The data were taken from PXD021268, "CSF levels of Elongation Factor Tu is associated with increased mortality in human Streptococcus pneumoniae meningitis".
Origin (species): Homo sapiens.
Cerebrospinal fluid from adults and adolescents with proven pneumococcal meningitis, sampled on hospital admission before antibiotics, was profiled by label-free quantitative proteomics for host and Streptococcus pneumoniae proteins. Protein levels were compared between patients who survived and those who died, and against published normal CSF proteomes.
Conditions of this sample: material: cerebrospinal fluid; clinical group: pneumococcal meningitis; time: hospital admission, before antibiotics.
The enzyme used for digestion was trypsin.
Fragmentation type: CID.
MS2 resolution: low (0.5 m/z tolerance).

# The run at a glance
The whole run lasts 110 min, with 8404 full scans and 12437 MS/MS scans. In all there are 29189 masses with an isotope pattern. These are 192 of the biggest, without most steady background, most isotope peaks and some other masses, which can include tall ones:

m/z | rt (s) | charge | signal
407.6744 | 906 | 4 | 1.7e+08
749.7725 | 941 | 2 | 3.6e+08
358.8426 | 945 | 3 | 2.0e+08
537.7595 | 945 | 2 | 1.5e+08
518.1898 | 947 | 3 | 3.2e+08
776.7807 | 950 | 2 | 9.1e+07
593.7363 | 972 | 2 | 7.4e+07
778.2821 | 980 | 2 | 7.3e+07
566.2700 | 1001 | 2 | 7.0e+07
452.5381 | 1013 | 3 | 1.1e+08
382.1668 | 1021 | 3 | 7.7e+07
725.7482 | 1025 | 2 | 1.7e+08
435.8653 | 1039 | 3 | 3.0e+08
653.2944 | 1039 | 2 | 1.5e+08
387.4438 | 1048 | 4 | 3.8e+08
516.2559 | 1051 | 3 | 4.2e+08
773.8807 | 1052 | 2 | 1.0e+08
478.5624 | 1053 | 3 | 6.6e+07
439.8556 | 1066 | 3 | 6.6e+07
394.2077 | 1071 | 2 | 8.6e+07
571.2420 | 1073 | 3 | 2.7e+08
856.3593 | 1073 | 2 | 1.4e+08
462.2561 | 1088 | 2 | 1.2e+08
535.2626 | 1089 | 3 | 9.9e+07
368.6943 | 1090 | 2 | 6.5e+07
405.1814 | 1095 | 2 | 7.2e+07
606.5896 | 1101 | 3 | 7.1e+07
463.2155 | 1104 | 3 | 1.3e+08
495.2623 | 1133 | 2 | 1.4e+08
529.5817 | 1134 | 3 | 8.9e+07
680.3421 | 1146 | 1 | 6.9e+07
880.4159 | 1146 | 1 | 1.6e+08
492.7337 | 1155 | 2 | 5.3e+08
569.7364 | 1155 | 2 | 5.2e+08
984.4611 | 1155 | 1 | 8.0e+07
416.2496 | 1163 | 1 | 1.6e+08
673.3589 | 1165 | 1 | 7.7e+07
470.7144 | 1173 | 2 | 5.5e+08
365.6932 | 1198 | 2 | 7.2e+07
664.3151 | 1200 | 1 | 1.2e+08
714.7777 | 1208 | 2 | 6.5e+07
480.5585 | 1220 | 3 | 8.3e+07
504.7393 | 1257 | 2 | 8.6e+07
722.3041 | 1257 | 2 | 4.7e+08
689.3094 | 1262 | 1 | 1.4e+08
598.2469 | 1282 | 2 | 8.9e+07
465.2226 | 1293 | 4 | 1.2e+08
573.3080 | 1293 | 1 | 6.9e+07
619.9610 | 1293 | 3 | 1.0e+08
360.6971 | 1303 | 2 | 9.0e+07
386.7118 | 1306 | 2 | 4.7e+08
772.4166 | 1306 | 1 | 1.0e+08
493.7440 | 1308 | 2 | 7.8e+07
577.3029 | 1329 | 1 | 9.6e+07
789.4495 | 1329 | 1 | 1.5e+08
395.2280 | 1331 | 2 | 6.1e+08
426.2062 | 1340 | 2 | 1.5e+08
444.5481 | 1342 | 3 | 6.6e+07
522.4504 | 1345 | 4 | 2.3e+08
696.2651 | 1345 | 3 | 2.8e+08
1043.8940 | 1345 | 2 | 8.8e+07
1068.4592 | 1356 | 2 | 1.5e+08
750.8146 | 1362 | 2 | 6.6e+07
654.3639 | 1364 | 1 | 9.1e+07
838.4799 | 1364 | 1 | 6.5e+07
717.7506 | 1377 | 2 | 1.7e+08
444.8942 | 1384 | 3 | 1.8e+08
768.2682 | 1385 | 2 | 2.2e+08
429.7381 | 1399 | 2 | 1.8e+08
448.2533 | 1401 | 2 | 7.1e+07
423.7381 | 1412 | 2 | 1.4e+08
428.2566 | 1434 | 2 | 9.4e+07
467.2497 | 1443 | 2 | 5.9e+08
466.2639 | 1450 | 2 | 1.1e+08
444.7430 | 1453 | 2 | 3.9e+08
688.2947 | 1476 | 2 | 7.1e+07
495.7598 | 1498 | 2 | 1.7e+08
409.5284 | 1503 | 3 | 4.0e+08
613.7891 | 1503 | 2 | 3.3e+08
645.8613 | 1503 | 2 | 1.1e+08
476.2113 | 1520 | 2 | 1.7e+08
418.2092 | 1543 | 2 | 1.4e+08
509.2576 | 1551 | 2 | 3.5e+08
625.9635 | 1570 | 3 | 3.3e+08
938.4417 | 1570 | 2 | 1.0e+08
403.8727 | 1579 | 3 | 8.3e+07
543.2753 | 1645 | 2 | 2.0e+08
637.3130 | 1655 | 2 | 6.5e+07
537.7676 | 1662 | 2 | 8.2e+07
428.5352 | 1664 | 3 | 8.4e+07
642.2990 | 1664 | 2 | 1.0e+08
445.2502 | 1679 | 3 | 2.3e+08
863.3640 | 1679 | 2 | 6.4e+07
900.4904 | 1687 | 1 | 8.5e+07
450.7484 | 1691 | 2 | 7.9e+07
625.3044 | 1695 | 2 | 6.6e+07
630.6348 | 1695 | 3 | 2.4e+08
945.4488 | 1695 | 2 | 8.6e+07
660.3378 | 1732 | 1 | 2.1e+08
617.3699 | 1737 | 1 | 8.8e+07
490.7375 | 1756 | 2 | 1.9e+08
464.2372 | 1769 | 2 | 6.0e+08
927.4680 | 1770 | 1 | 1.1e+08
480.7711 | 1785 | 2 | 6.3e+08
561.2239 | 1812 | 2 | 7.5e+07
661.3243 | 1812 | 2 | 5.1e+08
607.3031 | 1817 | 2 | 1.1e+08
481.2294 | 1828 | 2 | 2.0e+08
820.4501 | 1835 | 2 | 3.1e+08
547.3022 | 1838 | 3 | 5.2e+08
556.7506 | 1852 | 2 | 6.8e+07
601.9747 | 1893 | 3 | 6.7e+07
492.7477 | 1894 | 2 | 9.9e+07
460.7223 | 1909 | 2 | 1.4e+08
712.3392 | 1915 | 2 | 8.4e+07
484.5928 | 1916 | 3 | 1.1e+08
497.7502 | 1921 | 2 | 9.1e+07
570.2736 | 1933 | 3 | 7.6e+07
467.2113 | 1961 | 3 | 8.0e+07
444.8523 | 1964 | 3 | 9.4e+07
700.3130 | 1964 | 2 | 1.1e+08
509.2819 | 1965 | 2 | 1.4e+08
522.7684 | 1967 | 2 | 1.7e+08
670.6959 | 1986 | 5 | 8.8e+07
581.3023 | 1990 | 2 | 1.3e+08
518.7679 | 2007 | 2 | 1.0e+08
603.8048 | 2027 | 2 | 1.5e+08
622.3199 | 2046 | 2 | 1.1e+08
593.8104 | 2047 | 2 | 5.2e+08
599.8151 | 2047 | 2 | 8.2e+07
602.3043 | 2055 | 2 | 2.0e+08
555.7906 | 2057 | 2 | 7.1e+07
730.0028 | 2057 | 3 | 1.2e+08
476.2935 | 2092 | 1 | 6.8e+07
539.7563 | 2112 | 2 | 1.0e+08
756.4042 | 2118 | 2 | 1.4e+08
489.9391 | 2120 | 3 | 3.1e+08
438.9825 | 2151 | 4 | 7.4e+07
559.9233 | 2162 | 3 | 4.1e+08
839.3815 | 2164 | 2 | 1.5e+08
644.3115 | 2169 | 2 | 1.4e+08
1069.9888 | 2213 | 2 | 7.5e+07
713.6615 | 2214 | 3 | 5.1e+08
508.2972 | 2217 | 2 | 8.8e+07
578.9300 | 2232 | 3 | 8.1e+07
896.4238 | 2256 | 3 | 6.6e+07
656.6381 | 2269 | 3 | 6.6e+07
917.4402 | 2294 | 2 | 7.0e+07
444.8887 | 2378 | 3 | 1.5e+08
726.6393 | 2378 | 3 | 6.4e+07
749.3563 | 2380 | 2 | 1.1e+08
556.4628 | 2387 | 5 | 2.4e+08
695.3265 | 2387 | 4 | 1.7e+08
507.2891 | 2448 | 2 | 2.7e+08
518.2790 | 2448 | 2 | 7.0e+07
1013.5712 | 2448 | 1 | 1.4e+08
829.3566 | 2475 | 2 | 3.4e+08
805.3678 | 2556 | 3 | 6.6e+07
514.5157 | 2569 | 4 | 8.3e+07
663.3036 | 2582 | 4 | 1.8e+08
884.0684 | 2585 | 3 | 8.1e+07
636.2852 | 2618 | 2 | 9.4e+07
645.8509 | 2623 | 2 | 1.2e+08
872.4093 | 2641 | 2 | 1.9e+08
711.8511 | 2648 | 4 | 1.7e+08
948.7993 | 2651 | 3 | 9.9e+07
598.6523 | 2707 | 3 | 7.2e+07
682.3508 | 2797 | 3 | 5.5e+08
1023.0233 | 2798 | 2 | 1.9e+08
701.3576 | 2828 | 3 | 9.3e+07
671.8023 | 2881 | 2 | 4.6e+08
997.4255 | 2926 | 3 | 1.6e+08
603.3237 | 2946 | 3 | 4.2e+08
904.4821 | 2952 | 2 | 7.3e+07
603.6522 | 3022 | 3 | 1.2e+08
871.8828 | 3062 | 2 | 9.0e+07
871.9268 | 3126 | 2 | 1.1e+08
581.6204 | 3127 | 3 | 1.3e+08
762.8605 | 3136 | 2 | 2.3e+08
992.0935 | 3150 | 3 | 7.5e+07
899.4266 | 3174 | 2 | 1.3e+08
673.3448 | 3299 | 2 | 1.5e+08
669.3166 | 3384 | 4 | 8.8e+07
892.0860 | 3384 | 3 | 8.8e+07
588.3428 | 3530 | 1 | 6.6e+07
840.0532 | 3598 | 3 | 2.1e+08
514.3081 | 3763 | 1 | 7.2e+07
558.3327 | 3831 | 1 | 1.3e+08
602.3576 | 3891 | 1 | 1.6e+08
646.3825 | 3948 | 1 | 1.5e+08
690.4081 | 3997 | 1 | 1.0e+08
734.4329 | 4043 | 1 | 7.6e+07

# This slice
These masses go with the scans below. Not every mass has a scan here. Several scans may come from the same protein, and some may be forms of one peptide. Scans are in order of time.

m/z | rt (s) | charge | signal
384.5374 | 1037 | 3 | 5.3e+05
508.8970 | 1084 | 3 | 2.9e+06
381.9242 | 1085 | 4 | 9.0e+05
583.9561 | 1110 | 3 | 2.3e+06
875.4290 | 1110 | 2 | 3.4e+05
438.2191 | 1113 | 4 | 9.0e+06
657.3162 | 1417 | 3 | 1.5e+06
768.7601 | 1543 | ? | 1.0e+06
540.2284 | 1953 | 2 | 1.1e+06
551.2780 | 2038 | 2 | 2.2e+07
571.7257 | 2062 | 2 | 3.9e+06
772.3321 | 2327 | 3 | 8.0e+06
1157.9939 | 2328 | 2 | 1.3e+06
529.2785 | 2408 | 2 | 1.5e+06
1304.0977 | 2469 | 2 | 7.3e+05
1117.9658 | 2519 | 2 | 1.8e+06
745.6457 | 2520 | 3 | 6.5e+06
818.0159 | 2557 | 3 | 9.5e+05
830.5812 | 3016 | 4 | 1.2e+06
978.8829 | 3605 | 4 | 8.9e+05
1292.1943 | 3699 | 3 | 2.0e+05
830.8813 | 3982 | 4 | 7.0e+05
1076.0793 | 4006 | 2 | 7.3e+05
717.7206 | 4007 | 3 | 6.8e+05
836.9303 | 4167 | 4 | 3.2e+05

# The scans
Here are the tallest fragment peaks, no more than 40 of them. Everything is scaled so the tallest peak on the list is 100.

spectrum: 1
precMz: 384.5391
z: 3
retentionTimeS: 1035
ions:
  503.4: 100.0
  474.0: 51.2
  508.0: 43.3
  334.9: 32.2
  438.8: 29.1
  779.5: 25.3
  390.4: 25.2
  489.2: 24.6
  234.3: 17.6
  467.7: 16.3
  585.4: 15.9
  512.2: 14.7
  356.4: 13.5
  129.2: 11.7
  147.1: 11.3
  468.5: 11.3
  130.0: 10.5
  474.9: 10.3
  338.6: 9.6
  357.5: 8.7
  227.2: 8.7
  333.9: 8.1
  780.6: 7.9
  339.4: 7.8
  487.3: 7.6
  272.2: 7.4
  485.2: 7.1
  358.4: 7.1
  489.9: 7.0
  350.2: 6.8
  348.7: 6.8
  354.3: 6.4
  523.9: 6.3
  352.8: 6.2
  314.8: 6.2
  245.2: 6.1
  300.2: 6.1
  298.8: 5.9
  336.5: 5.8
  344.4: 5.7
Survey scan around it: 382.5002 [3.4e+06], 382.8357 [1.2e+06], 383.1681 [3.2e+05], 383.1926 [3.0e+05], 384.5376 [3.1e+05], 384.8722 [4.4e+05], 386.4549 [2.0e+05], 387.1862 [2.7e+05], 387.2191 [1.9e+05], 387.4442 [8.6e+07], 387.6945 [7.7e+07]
Marked peaks: 147.1 [y1], 272.2 [y5²⁺], 356.4 [y7²⁺], 508.0 [y9²⁺], 333.9 [b6²⁺], 779.5 [b7], 390.4 [b7²⁺], 438.8 [b8²⁺], 503.4 [b9²⁺], 129.2 [y1-H2O], 298.8 [y6-H2O²⁺], 780.6 [b7 M+1]
Peptide: HFRPAGLPEK
Probability correct: 99%
Protein: Serum amyloid A-1 protein (SAA1, P0DJI8) (or a close relative)

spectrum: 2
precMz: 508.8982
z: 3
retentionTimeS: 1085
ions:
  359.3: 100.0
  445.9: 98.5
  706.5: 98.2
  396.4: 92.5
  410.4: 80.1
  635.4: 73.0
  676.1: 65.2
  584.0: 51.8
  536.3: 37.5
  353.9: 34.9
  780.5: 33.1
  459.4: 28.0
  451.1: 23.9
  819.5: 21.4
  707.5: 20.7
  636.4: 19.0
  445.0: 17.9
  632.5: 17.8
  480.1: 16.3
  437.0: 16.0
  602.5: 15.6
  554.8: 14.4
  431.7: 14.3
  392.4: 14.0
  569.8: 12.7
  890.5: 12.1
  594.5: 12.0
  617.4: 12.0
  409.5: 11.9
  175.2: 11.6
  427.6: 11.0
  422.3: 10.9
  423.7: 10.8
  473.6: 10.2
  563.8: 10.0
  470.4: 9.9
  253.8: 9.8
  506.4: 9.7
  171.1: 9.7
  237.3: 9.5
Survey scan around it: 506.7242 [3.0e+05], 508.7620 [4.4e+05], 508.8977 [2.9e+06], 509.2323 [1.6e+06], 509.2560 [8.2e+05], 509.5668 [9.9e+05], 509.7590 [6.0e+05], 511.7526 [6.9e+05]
Marked peaks: 175.2 [y1], 506.4 [y4], 253.8 [y4²⁺], 635.4 [y5], 706.5 [y6], 890.5 [b8], 445.9 [b8²⁺], 676.1 [b12²⁺], 445.0 [y8-H2O²⁺], 437.0 [b8-H2O²⁺], 353.9 [y6²⁺ or b6²⁺], 410.4 [y7²⁺ or b7²⁺], 819.5 [y7 or b7], 636.4 [y5 M+1], 707.5 [y6 M+1]
Peptide: QSC[+57.0215]RSSLAELM[+15.9949]AR
Probability correct: 85%
Protein: Protein WWC3 (WWC3, Q9ULE0)

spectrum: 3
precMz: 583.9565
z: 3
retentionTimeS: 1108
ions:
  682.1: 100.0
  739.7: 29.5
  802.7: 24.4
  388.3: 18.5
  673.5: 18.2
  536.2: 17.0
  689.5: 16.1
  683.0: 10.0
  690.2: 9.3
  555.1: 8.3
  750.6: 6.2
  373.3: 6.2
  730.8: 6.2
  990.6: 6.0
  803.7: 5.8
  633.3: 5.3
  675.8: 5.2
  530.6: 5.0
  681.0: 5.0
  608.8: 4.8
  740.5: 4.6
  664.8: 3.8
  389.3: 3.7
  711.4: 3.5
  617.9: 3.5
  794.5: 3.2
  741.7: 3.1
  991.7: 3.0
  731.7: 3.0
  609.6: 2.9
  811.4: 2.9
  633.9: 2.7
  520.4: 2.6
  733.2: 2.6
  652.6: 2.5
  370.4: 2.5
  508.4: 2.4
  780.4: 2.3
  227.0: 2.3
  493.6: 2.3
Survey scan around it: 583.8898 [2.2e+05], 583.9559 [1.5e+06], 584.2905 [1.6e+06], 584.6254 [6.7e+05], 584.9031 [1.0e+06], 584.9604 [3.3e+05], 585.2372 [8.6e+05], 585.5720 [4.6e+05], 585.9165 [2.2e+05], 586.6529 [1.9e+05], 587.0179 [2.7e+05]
Marked peaks: 373.3 [y3], 711.4 [y7], 682.1 [y12²⁺], 739.7 [y13²⁺], 536.2 [y14³⁺], 555.1 [y15³⁺], 388.3 [b4], 520.4 [b9²⁺], 689.5 [b13²⁺], 802.7 [b15²⁺], 389.3 [b4 M+1]
Peptide: SGKDPNHFRPAGLPEK
Probability correct: 90%
Protein: Serum amyloid A-1 protein (SAA1, P0DJI8)

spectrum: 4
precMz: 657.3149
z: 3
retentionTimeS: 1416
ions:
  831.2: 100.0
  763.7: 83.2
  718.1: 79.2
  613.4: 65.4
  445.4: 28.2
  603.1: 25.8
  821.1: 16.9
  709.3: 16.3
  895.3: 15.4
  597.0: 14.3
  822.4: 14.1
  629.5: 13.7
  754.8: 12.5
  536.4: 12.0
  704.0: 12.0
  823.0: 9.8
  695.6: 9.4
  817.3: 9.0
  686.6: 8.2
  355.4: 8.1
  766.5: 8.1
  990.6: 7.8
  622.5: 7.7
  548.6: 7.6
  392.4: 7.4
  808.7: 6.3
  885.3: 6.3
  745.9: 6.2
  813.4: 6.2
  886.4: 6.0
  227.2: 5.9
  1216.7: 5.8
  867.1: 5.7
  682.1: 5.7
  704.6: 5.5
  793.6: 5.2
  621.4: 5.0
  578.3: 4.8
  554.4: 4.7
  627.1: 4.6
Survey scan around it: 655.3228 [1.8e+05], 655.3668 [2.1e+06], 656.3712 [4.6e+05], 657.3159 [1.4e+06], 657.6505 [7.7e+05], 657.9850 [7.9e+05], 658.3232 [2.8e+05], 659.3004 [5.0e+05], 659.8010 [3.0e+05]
Marked peaks: 536.4 [y4], 763.7 [y13²⁺], 821.1 [y14²⁺], 885.3 [y15²⁺], 445.4 [b4], 793.6 [b7], 718.1 [b13²⁺], 766.5 [b14²⁺], 831.2 [b15²⁺], 554.4 [b15³⁺], 895.3 [b16²⁺], 597.0 [b16³⁺ or b10²⁺], 709.3 [b13-H2O²⁺ or b13-NH3²⁺], 754.8 [y13-H2O²⁺ or y13-NH3²⁺]
Peptide: [+57.0215]-SGKDPNHFRPAGLPEKY
Probability correct: 65%
Protein: Serum amyloid A-1 protein (SAA1, P0DJI8), if the peptide is right

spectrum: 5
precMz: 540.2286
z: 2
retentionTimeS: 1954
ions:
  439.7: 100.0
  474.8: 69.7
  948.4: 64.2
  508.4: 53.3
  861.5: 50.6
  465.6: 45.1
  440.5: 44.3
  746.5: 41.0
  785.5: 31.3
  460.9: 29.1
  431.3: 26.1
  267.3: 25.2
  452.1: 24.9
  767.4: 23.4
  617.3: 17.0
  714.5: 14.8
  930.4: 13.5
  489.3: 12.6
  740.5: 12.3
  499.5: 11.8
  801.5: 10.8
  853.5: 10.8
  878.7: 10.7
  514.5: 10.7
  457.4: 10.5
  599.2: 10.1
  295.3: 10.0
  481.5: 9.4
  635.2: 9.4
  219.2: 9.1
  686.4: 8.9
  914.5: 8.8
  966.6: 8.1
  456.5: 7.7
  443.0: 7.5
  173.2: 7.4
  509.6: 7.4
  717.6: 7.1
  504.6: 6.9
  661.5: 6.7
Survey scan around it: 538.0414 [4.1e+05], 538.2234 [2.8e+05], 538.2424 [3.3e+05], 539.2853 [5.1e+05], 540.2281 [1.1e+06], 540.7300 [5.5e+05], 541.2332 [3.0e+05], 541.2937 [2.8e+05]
Marked peaks: 219.2 [y2], 785.5 [y8], 295.3 [b2], 489.3 [b4], 617.3 [b6], 746.5 [b7], 861.5 [b8], 431.3 [b8²⁺], 948.4 [b9], 474.8 [b9²⁺], 767.4 [y8-H2O], 914.5 [y9-H2O], 930.4 [b9-H2O], 267.3 [a2]
Peptide: FFGHGAEDSL
Probability correct: 99%
Protein: Serum amyloid A-1 protein (SAA1, P0DJI8)

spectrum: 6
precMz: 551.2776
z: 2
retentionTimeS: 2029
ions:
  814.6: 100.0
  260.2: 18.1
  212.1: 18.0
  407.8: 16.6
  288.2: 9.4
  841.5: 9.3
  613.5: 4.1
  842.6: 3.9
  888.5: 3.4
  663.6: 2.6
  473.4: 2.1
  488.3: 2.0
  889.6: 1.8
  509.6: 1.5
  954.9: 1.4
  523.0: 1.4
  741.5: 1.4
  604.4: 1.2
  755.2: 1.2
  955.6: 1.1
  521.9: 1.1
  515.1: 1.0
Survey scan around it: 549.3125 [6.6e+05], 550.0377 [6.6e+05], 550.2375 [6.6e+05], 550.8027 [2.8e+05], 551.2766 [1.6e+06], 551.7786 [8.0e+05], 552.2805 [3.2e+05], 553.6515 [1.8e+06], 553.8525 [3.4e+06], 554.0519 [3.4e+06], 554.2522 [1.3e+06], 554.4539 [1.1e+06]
Marked peaks: 814.6 [y7], 407.8 [y7²⁺], 473.4 [y8²⁺], 288.2 [b2], 955.6 [b8], 260.2 [a2]
Peptide: [+57.0215]-VMPIC[+57.0215]LPSK
Probability correct: 80%
Protein: Haptoglobin (HP, P00738) (or a close relative), if the peptide is right

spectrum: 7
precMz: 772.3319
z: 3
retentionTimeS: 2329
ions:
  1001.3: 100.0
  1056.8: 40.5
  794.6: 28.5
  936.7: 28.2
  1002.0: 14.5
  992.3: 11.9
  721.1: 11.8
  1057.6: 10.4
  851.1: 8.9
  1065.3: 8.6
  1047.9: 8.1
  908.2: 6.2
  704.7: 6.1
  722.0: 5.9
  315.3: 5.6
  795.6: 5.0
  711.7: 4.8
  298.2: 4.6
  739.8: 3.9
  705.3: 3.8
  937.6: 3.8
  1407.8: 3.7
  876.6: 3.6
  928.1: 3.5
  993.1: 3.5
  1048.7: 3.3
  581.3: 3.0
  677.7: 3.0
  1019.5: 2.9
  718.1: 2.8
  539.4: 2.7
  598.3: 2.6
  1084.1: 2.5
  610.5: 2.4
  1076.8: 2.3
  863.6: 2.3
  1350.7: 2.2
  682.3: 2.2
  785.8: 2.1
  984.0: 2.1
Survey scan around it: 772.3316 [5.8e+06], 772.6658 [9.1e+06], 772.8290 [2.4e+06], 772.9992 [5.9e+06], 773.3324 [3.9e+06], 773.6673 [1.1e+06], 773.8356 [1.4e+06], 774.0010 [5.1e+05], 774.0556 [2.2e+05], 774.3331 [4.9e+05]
Marked peaks: 539.4 [y4], 610.5 [y5], 876.6 [y7], 677.7 [y11²⁺], 721.1 [y12²⁺], 794.6 [y13²⁺], 851.1 [y14²⁺], 1001.3 [y17²⁺], 1065.3 [y18²⁺], 315.3 [b2], 928.1 [y16-H2O²⁺], 992.3 [y17-H2O²⁺], 298.2 [b2-NH3], 598.3 [b5-NH3], 936.7 [b16-H2O²⁺]
Peptide: WQQGN[+0.9840]IFSC[+57.0215]SVMHEALHNR
Probability correct: 65%
Alternative assignments: WQQ[+0.9840]GNIFSC[+57.0215]SVMHEALHNR (30%)
The site of the modification is ambiguous.
Protein: Immunoglobulin heavy constant gamma 3 (IGHG3, P01860)

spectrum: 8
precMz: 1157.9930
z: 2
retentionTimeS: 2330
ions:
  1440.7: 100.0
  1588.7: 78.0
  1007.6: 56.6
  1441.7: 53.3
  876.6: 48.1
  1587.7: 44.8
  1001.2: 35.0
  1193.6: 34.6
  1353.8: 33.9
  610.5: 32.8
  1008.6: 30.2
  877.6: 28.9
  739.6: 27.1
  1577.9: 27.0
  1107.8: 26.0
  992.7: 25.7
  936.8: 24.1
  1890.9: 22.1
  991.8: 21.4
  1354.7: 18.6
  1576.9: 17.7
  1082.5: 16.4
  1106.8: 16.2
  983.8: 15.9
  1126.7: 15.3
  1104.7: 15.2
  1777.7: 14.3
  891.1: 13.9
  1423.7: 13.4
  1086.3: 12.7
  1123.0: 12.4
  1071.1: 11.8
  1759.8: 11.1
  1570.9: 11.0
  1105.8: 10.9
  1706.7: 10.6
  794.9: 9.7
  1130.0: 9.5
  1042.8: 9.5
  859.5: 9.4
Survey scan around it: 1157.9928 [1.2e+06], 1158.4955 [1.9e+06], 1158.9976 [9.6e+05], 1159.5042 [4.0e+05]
Marked peaks: 610.5 [y5], 739.6 [y6], 876.6 [y7], 1007.6 [y8], 1106.8 [y9], 1193.6 [y10], 1353.8 [y11], 1440.7 [y12], 1587.7 [y13], 794.9 [y13²⁺], 1001.2 [y17²⁺], 1576.9 [b13], 1071.1 [b18²⁺], 859.5 [y7-NH3], 1423.7 [y12-NH3], 1570.9 [y13-NH3], 1104.7 [b9-H2O], 1759.8 [b15-NH3], 877.6 [y7 M+1], 1008.6 [y8 M+1], 1105.8 [b9-H2O M+1], 1354.7 [y11 M+1], 1441.7 [y12 M+1]
Peptide: WQQGN[+0.9840]IFSC[+57.0215]SVMHEALHNR
Probability correct: 40%
Alternative assignments: WQQ[+0.9840]GNIFSC[+57.0215]SVMHEALHNR (35%); WQ[+0.9840]QGNIFSC[+57.0215]SVMHEALHNR (5%)
The site of the modification is ambiguous.
Protein: Immunoglobulin heavy constant gamma 3 (IGHG3, P01860), if the peptide is right

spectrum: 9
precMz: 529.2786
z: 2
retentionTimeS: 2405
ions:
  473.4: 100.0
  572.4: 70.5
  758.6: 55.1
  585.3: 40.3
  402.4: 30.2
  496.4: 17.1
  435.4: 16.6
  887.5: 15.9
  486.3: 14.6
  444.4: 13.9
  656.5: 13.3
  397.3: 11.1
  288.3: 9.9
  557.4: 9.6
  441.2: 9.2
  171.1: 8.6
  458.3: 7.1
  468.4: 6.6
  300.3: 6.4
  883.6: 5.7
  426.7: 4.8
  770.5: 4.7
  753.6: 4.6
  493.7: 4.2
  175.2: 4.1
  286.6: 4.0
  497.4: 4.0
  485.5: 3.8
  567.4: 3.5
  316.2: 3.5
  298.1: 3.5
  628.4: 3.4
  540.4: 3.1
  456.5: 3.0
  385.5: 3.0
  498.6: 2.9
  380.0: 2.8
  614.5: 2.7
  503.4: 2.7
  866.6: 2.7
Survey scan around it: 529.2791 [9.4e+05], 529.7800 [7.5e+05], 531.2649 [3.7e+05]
Marked peaks: 175.2 [y1], 288.3 [y2], 444.4 [y3], 572.4 [y5], 758.6 [y7], 380.0 [y7²⁺], 300.3 [b3], 486.3 [b5], 557.4 [b6], 770.5 [b8], 883.6 [b9], 468.4 [b5-H2O], 540.4 [b6-NH3], 753.6 [b8-NH3], 866.6 [b9-NH3], 458.3 [a5]
Peptide: ADLGEAGRLR
Probability correct: 98%
Protein: Isoform 3 of Wings apart-like protein homolog (WAPL, Q7Z5K2-3) (or a close relative)

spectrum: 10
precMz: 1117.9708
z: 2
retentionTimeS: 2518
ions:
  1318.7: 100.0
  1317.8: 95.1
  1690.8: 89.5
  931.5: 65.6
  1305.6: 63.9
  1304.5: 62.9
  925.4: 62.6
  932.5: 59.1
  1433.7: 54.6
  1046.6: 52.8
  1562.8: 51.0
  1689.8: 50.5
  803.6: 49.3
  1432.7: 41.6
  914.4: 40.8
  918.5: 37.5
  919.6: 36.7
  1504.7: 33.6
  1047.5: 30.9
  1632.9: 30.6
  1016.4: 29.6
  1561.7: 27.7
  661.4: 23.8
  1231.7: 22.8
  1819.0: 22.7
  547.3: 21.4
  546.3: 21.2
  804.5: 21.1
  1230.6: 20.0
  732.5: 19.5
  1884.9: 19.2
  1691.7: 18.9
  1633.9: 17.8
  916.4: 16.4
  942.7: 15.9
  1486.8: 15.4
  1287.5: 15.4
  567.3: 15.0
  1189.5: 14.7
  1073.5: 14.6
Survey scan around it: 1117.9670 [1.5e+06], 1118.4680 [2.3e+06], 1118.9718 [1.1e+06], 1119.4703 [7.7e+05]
Marked peaks: 547.3 [y4], 661.4 [y5], 732.5 [y6], 803.6 [y7], 931.5 [y8], 1046.6 [y9], 1230.6 [y11], 1317.8 [y12], 1432.7 [y13], 1561.7 [y14], 1632.9 [y15], 1689.8 [y16], 942.7 [y18²⁺], 1016.4 [y19²⁺], 546.3 [b4], 918.5 [b8], 1189.5 [b11], 1304.5 [b12], 1486.8 [b14-NH3], 804.5 [y7 M+1], 1047.5 [y9 M+1], 1305.6 [b12 M+1], 1633.9 [y15 M+1]
Peptide: [+57.0215]-FFGHGAEDSLADQAANEWGR
Probability correct: 85%
Protein: Serum amyloid A-1 protein (SAA1, P0DJI8)

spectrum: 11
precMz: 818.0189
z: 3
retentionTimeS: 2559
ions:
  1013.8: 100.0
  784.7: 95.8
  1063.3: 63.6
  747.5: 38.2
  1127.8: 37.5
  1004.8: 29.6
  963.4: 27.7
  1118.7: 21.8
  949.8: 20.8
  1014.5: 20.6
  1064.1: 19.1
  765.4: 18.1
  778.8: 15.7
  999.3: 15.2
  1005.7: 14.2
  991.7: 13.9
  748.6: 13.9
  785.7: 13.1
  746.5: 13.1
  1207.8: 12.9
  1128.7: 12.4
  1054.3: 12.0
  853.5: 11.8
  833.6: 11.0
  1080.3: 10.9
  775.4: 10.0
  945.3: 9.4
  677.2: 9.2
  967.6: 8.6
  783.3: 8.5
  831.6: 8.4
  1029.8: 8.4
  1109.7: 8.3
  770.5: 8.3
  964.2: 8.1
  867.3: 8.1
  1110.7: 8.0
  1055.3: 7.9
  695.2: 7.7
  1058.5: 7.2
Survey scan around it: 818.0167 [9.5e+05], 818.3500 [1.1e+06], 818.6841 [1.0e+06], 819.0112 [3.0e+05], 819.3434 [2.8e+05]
Marked peaks: 747.5 [y6], 677.2 [y11²⁺], 833.6 [y14²⁺], 963.4 [y16²⁺], 1013.8 [y17²⁺], 1063.3 [y18²⁺], 1127.8 [y19²⁺], 784.7 [y20³⁺], 853.5 [b15²⁺], 1080.3 [b19²⁺], 748.6 [y6 M+1]
Peptide: TPEVTC[+57.0215]VVVDVSHEDPEVQFK with a calcium ion in place of two protons (+37.947 Da); the site is not settled
Probability correct: 40%
Protein: Immunoglobulin heavy constant gamma 3 (IGHG3, P01860), if the peptide is right

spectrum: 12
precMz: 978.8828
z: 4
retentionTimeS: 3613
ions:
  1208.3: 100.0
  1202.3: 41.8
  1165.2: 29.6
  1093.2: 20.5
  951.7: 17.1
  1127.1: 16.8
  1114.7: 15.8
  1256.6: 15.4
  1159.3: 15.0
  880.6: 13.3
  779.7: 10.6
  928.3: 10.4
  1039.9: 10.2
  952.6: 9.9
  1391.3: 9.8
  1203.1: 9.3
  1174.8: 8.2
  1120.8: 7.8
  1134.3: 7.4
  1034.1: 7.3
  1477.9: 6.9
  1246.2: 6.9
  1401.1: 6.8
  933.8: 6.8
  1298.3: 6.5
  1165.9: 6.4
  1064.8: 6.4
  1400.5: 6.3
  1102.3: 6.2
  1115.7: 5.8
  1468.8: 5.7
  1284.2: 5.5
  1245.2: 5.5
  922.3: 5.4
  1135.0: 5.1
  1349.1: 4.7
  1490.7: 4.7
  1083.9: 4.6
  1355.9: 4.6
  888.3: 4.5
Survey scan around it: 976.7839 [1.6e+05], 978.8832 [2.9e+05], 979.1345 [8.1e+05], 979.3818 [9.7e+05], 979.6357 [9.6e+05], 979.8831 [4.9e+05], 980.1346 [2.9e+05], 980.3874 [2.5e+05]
Marked peaks: 779.7 [y7], 880.6 [y8], 951.7 [y9], 1114.7 [y10], 1174.8 [y20²⁺], 1355.9 [y24²⁺], 1039.9 [y28³⁺], 1093.2 [y29³⁺], 1165.2 [y31³⁺], 1256.6 [b22²⁺], 1202.3 [y32-H2O³⁺], 1391.3 [y25²⁺ or b24-H2O²⁺], 952.6 [y9 M+1], 1115.7 [y10 M+1]
Peptide: YQEDTC[+57.0215]YGDAGSAFAVHDLEEDTWYATGILSFDK with a calcium ion in place of two protons (+37.947 Da); the site is not settled
Probability correct: 40%
Protein: Haptoglobin (HP, P00738), if the peptide is right

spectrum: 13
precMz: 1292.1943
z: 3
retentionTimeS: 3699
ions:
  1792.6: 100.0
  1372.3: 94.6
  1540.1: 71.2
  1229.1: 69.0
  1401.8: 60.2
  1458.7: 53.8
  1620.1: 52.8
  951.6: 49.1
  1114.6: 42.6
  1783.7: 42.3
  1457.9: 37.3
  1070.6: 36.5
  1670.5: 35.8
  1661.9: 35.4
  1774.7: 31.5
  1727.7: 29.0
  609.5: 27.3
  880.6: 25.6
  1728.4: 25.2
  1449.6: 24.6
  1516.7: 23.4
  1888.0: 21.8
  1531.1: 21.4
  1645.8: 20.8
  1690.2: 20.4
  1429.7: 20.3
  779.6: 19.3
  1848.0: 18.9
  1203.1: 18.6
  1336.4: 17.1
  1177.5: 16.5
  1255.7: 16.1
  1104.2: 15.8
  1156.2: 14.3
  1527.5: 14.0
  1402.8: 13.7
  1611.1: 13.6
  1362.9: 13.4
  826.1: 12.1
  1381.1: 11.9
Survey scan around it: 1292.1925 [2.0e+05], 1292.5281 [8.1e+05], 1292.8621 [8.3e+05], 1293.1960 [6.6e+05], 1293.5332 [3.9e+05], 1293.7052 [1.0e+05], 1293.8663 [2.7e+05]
Marked peaks: 609.5 [y5], 779.6 [y7], 880.6 [y8], 951.6 [y9], 1114.6 [y10], 1401.8 [y12], 1516.7 [y13], 1645.8 [y14], 1774.7 [y15], 1888.0 [y16], 1070.6 [y18²⁺], 1229.1 [y21²⁺], 1372.3 [y25²⁺], 1429.7 [y26²⁺], 1457.9 [y27²⁺], 1540.1 [y28²⁺], 1620.1 [y29²⁺], 1670.5 [y30²⁺], 1727.7 [y31²⁺], 1792.6 [y32²⁺], 1381.1 [b24²⁺], 1690.2 [b30²⁺], 1255.7 [y22-H2O²⁺], 1449.6 [y27-H2O²⁺ or y27-NH3²⁺], 1531.1 [y28-H2O²⁺ or y28-NH3²⁺], 1611.1 [y29-H2O²⁺ or y29-NH3²⁺], 1402.8 [y12 M+1]
Peptide: YQEDTC[+57.0215]YGDAGSAFAVHDLEEDTWYATGILSFDK
Probability correct: 99%
Protein: Haptoglobin (HP, P00738)

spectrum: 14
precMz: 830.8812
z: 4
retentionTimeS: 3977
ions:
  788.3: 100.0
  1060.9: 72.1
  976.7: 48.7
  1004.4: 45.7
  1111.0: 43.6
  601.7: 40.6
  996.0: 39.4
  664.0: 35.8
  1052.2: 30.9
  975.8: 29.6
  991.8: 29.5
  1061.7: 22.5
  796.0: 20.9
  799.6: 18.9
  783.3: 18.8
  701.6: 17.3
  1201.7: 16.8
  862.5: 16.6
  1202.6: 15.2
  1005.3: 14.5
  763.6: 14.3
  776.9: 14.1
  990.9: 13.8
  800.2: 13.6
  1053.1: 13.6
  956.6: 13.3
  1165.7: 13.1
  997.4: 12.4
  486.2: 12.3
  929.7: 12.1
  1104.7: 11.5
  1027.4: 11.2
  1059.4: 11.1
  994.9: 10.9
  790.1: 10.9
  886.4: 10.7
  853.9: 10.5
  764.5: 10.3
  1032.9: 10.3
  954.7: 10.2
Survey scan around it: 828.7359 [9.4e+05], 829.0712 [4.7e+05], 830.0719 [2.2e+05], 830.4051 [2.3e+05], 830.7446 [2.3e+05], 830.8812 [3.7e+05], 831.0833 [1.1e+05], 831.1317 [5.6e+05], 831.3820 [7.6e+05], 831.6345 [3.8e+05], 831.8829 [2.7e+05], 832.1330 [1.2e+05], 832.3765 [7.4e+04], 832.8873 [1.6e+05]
Marked peaks: 763.6 [y6], 862.5 [y7], 975.8 [y8], 1104.7 [y9], 1201.7 [y10], 601.7 [y10²⁺], 1032.9 [y17²⁺], 1111.0 [y19²⁺], 1004.4 [b18²⁺], 1060.9 [b19²⁺], 1202.6 [y10 M+1]
Peptide: QDSLSSQNQLGVLPLSWDIPELVNMGQWK and a calcium ion in place of two protons (+37.947 Da), position not fixed by the fragments
Probability correct: 40%
Protein: Complement C3 (C3, P01024), if the peptide is right

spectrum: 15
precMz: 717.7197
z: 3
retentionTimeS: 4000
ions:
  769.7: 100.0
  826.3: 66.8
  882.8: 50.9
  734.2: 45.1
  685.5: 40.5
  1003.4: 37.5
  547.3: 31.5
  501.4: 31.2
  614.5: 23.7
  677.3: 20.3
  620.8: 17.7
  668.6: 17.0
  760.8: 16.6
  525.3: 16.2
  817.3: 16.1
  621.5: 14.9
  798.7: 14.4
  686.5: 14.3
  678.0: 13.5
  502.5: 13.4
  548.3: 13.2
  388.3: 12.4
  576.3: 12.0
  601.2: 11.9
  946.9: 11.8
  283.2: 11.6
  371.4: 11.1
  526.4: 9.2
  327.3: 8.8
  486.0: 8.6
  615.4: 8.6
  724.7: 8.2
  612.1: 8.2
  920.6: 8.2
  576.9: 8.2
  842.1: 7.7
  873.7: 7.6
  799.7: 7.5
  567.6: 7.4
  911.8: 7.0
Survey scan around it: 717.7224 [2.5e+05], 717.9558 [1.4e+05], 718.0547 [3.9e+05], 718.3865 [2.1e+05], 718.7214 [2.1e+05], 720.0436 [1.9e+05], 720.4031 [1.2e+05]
Marked peaks: 388.3 [y3], 501.4 [y4], 614.5 [y5], 685.5 [y6], 798.7 [y7], 911.8 [y8], 620.8 [b11²⁺], 677.3 [b12²⁺], 734.2 [b13²⁺], 769.7 [b14²⁺], 826.3 [b15²⁺], 882.8 [b16²⁺], 1003.4 [b18²⁺], 371.4 [y3-NH3], 873.7 [b16-H2O²⁺], 668.6 [b12-H2O²⁺ or y6-NH3], 817.3 [y15²⁺ or b15-H2O²⁺], 946.9 [b17²⁺ or y17-H2O²⁺], 502.5 [y4 M+1], 615.4 [y5 M+1], 686.5 [y6 M+1], 799.7 [y7 M+1]
Peptide: QLYNVEATSYALLALLQLK
Probability correct: 90%
Protein: Complement C3 (C3, P01024)

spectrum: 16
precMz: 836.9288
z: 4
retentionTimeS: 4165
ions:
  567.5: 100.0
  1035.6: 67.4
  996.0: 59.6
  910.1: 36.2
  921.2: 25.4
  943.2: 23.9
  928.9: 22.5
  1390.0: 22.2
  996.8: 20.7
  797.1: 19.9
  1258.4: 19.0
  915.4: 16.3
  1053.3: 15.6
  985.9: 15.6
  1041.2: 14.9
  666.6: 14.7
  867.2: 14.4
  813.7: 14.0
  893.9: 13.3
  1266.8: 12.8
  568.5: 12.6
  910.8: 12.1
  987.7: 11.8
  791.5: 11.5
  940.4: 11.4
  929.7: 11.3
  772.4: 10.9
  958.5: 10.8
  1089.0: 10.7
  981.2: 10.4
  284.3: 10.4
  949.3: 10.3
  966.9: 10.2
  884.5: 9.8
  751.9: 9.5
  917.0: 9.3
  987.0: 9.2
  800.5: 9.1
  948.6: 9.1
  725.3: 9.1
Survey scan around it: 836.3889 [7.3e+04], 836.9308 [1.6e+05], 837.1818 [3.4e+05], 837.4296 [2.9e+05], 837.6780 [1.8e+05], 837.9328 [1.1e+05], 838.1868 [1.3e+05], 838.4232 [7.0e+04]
Marked peaks: 567.5 [y5], 284.3 [y5²⁺], 666.6 [y6], 813.7 [y7], 791.5 [y13²⁺], 940.4 [y16²⁺], 1053.3 [y18²⁺], 1089.0 [y19²⁺], 867.2 [y23³⁺], 910.1 [y24³⁺], 943.2 [y25³⁺], 981.2 [y26³⁺], 1035.6 [y27³⁺], 1266.8 [b22²⁺], 1390.0 [b24²⁺], 987.7 [y17-H2O²⁺], 800.5 [b7-H2O], 568.5 [y5 M+1]
Peptide: QLYNVEATSYALLALLQLKDFDFVPPVVR, carrying a sodium ion in place of a proton (+21.982 Da) at an undetermined site
Probability correct: 40%
Protein: Complement C3 (C3, P01024), if the peptide is right

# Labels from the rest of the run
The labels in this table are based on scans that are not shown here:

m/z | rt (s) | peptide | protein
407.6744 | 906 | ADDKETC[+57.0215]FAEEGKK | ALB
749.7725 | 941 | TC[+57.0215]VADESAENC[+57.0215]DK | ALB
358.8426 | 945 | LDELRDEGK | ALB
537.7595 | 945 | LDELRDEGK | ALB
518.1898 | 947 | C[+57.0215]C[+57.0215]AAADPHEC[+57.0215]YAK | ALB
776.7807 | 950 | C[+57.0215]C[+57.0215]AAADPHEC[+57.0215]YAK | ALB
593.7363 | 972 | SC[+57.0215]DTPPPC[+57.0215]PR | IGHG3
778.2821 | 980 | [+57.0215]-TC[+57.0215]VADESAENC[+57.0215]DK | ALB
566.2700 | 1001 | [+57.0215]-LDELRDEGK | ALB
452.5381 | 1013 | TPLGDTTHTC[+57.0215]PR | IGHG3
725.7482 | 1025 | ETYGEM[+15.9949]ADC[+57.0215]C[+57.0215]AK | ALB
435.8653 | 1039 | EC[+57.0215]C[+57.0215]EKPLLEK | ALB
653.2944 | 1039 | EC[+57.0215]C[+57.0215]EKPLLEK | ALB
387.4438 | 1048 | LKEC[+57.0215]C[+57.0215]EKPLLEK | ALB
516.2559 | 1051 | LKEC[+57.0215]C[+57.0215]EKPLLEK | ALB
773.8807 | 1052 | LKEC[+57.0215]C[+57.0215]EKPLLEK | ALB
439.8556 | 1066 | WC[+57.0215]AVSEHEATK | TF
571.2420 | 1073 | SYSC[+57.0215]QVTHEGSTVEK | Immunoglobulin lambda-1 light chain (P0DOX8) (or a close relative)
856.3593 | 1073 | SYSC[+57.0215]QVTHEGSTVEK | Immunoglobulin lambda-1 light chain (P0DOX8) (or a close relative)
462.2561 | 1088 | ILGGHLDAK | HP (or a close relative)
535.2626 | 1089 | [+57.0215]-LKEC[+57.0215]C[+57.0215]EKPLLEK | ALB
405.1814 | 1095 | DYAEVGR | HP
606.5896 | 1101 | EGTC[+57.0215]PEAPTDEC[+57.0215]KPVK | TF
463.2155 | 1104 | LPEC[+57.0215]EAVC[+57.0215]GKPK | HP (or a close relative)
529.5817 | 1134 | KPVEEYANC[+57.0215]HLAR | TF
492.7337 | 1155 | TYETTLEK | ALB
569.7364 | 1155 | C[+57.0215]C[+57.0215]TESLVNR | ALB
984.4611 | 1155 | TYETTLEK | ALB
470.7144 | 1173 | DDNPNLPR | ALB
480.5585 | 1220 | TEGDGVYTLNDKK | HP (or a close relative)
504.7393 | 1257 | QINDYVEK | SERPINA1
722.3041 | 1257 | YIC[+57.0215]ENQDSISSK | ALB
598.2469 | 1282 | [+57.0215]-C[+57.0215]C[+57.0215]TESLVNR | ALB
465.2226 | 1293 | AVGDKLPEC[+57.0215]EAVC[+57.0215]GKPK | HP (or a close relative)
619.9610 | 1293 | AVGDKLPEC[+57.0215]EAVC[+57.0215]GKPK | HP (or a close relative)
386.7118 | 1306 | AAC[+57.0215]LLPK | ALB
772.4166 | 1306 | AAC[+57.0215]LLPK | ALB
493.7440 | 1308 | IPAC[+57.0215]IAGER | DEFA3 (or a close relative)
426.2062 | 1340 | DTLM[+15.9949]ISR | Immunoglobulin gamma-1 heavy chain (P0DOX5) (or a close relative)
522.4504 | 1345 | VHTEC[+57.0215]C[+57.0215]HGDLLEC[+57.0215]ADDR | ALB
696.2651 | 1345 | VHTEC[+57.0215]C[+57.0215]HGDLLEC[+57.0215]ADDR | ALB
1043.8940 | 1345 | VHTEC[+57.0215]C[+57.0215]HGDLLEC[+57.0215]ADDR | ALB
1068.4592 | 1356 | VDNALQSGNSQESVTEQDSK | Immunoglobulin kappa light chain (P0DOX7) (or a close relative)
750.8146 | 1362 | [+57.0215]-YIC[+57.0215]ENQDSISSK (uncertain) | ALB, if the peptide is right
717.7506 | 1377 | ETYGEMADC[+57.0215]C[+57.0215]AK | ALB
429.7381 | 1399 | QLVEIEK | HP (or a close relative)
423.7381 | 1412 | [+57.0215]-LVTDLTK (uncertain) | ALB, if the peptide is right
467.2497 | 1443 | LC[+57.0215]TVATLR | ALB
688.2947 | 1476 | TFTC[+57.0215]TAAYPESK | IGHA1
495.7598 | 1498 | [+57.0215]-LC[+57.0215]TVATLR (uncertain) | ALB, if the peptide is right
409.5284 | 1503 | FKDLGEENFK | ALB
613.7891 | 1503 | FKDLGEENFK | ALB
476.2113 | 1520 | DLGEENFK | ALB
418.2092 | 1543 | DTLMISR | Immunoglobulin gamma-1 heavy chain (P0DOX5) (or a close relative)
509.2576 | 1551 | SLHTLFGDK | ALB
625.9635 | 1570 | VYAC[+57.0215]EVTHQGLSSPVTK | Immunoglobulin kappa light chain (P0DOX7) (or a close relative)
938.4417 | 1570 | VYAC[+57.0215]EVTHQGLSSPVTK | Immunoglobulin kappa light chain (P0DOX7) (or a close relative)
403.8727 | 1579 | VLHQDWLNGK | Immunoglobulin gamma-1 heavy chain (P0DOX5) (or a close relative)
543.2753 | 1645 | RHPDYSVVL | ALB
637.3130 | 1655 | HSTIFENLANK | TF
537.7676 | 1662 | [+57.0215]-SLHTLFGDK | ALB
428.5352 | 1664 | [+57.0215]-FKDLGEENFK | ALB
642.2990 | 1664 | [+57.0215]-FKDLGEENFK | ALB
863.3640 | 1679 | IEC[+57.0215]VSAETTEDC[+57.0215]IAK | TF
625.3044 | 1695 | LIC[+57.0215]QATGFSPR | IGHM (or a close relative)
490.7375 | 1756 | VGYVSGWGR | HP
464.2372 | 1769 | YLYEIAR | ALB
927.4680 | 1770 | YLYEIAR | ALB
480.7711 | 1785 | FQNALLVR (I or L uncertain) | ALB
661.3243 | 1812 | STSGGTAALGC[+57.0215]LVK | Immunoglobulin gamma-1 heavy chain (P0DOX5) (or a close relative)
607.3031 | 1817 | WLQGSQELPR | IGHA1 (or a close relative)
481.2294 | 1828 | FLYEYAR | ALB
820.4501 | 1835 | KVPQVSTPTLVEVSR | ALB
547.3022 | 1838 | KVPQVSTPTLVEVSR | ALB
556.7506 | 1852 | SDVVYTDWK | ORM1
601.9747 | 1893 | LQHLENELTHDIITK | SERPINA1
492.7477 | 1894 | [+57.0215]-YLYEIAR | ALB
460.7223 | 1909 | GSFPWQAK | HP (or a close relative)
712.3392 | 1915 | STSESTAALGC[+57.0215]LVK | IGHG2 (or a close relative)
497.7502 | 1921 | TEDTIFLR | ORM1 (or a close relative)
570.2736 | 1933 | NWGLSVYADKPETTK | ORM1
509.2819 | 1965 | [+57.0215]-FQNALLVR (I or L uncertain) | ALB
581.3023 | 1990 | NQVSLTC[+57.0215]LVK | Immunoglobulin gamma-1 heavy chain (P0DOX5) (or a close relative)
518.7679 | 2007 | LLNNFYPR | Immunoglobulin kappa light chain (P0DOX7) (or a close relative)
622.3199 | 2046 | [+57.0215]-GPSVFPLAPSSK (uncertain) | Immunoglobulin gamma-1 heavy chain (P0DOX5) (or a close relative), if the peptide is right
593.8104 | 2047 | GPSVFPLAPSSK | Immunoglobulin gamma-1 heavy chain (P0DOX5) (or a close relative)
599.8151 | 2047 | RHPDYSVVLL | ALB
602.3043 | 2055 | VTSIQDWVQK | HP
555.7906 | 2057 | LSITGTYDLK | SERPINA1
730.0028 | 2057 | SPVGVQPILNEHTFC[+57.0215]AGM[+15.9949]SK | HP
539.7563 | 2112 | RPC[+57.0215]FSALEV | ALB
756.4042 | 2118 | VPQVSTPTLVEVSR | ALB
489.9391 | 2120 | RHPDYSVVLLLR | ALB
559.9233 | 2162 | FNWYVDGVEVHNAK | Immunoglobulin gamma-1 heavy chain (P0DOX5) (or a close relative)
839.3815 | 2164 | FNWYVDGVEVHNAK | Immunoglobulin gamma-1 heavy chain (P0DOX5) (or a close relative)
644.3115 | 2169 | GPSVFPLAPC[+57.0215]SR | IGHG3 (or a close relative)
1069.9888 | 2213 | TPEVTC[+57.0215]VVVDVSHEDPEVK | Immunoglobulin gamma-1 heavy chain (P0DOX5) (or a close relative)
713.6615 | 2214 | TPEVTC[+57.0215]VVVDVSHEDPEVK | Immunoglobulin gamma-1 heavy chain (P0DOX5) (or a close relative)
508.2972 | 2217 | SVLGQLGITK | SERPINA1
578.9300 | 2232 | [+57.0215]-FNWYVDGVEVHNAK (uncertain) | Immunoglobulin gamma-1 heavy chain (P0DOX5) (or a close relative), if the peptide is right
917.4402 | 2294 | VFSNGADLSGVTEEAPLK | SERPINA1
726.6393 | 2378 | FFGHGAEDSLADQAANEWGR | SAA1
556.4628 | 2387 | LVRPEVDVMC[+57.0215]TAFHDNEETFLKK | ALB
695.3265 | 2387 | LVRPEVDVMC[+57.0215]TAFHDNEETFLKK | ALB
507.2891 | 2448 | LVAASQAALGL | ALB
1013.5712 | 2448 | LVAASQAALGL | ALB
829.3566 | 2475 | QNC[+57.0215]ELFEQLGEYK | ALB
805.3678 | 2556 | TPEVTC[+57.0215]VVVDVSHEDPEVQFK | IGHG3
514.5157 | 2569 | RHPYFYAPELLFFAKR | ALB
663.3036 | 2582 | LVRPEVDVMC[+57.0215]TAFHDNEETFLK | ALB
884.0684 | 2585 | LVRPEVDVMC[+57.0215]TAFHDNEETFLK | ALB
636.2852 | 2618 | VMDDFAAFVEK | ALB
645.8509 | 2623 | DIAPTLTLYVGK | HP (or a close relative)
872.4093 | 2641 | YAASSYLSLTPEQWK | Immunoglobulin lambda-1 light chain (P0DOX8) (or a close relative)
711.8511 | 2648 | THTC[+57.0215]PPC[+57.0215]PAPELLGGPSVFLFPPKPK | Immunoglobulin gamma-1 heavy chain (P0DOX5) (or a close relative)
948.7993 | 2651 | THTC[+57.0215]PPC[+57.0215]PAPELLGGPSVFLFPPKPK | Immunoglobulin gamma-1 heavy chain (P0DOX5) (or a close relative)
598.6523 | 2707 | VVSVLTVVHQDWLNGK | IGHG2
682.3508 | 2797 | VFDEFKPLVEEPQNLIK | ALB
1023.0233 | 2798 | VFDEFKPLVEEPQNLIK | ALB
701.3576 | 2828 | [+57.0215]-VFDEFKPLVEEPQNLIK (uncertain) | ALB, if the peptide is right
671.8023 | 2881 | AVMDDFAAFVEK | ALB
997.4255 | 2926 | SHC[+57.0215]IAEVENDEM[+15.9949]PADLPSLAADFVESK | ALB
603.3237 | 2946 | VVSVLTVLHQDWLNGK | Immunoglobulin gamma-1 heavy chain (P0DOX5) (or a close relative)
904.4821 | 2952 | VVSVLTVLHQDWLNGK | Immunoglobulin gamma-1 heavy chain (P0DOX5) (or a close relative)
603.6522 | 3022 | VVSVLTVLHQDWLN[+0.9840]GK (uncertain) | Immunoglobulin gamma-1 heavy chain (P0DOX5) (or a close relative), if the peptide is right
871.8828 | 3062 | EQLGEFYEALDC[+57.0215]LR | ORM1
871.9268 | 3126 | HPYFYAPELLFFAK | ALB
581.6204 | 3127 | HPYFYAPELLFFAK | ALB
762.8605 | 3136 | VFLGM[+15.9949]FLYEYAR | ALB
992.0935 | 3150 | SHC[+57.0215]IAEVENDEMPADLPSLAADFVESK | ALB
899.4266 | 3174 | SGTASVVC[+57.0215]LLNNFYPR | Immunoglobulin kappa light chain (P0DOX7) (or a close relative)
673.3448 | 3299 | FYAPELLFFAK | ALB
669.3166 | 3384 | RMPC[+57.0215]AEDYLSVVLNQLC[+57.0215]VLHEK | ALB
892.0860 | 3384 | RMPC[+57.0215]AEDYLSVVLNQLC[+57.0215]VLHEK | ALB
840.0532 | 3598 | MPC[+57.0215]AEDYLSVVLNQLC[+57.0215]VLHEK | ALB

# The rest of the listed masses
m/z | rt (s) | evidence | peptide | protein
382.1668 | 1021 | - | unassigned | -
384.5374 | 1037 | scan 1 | HFRPAGLPEK | SAA1 (or a close relative)
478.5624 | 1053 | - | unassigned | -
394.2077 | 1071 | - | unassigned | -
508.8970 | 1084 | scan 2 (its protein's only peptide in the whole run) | QSC[+57.0215]RSSLAELM[+15.9949]AR | WWC3 (rests on one peptide)
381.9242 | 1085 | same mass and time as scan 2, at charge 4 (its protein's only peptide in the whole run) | QSC[+57.0215]RSSLAELM[+15.9949]AR | WWC3 (rests on one peptide)
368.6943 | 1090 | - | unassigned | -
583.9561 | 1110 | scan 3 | SGKDPNHFRPAGLPEK | SAA1
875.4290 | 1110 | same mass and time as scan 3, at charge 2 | SGKDPNHFRPAGLPEK | SAA1
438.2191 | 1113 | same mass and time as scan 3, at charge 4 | SGKDPNHFRPAGLPEK | SAA1
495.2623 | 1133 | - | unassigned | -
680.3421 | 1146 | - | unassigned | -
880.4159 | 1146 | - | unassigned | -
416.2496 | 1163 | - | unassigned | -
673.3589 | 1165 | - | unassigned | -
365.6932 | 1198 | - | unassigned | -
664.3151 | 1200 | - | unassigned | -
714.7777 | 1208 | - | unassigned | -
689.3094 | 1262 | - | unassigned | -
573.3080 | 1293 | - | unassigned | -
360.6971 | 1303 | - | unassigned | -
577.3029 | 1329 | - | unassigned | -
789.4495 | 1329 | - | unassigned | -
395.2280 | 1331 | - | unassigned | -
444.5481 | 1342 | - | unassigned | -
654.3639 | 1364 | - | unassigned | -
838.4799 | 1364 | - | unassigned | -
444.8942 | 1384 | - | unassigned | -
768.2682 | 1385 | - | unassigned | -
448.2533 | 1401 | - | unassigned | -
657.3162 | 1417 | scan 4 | [+57.0215]-SGKDPNHFRPAGLPEKY (uncertain) | SAA1, if the peptide is right
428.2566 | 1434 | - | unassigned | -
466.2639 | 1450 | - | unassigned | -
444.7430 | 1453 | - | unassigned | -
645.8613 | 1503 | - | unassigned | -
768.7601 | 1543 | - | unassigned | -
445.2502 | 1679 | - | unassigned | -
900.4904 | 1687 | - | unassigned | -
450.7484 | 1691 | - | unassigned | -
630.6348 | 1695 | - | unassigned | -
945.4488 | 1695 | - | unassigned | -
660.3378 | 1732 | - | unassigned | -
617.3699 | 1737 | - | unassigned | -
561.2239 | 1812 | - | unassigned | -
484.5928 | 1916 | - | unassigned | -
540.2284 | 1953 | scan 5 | FFGHGAEDSL | SAA1
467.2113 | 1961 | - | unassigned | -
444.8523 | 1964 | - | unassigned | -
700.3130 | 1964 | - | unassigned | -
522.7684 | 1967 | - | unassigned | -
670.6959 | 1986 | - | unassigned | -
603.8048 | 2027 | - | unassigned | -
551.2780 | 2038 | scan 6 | [+57.0215]-VMPIC[+57.0215]LPSK (uncertain) | HP (or a close relative), if the peptide is right
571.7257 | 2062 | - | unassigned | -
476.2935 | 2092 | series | likely a PEG-type polymer or detergent, one of a series with steps of C2H4O | -
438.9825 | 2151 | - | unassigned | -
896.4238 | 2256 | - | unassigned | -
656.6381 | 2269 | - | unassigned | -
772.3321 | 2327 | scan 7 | WQQGN[+0.9840]IFSC[+57.0215]SVMHEALHNR (site uncertain) | IGHG3
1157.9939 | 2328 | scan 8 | WQQGN[+0.9840]IFSC[+57.0215]SVMHEALHNR (only a guess) | IGHG3, if the peptide is right
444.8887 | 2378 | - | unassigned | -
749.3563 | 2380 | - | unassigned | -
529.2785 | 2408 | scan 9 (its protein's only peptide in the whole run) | ADLGEAGRLR | WAPL (or a close relative) (rests on one peptide)
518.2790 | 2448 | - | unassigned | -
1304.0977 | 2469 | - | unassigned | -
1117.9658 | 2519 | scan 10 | [+57.0215]-FFGHGAEDSLADQAANEWGR | SAA1
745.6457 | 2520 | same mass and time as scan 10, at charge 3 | [+57.0215]-FFGHGAEDSLADQAANEWGR | SAA1
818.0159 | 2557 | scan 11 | TPEVTC[+57.0215]VVVDVSHEDPEVQFK + a calcium ion in place of two protons (+37.947 Da) (site open) (only a guess) | IGHG3, if the peptide is right
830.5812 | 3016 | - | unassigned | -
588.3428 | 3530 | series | likely a PEG-type polymer or detergent, one of a series with steps of C2H4O | -
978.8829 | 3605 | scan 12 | YQEDTC[+57.0215]YGDAGSAFAVHDLEEDTWYATGILSFDK with a calcium ion in place of two protons (+37.947 Da) (unlocalised) (only a guess) | HP, if the peptide is right
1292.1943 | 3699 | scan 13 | YQEDTC[+57.0215]YGDAGSAFAVHDLEEDTWYATGILSFDK | HP
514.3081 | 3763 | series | likely a PEG-type polymer or detergent, one of a series with steps of C2H4O | -
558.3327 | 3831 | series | likely a PEG-type polymer or detergent, one of a series with steps of C2H4O | -
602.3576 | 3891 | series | likely a PEG-type polymer or detergent, one of a series with steps of C2H4O | -
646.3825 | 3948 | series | likely a PEG-type polymer or detergent, one of a series with steps of C2H4O | -
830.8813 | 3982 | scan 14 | QDSLSSQNQLGVLPLSWDIPELVNMGQWK with a calcium ion in place of two protons (+37.947 Da) (unlocalised) (only a guess) | C3, if the peptide is right
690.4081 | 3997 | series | likely a PEG-type polymer or detergent, one of a series with steps of C2H4O | -
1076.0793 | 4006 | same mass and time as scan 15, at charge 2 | QLYNVEATSYALLALLQLK | C3
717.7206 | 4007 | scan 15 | QLYNVEATSYALLALLQLK | C3
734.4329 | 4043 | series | likely a PEG-type polymer or detergent, one of a series with steps of C2H4O | -
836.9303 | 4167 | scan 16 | QLYNVEATSYALLALLQLKDFDFVPPVVR with a sodium ion in place of a proton (+21.982 Da); the site is not settled (only a guess) | C3, if the peptide is right

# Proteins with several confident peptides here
- Scans 1, 3, 5 and 10: 4 peptides of Serum amyloid A-1 protein (SAA1, P0DJI8). These scans cover residues 86-121 of its 122 residues. 1 of the peptides could also come from a close relative. Scan 4 may belong here too.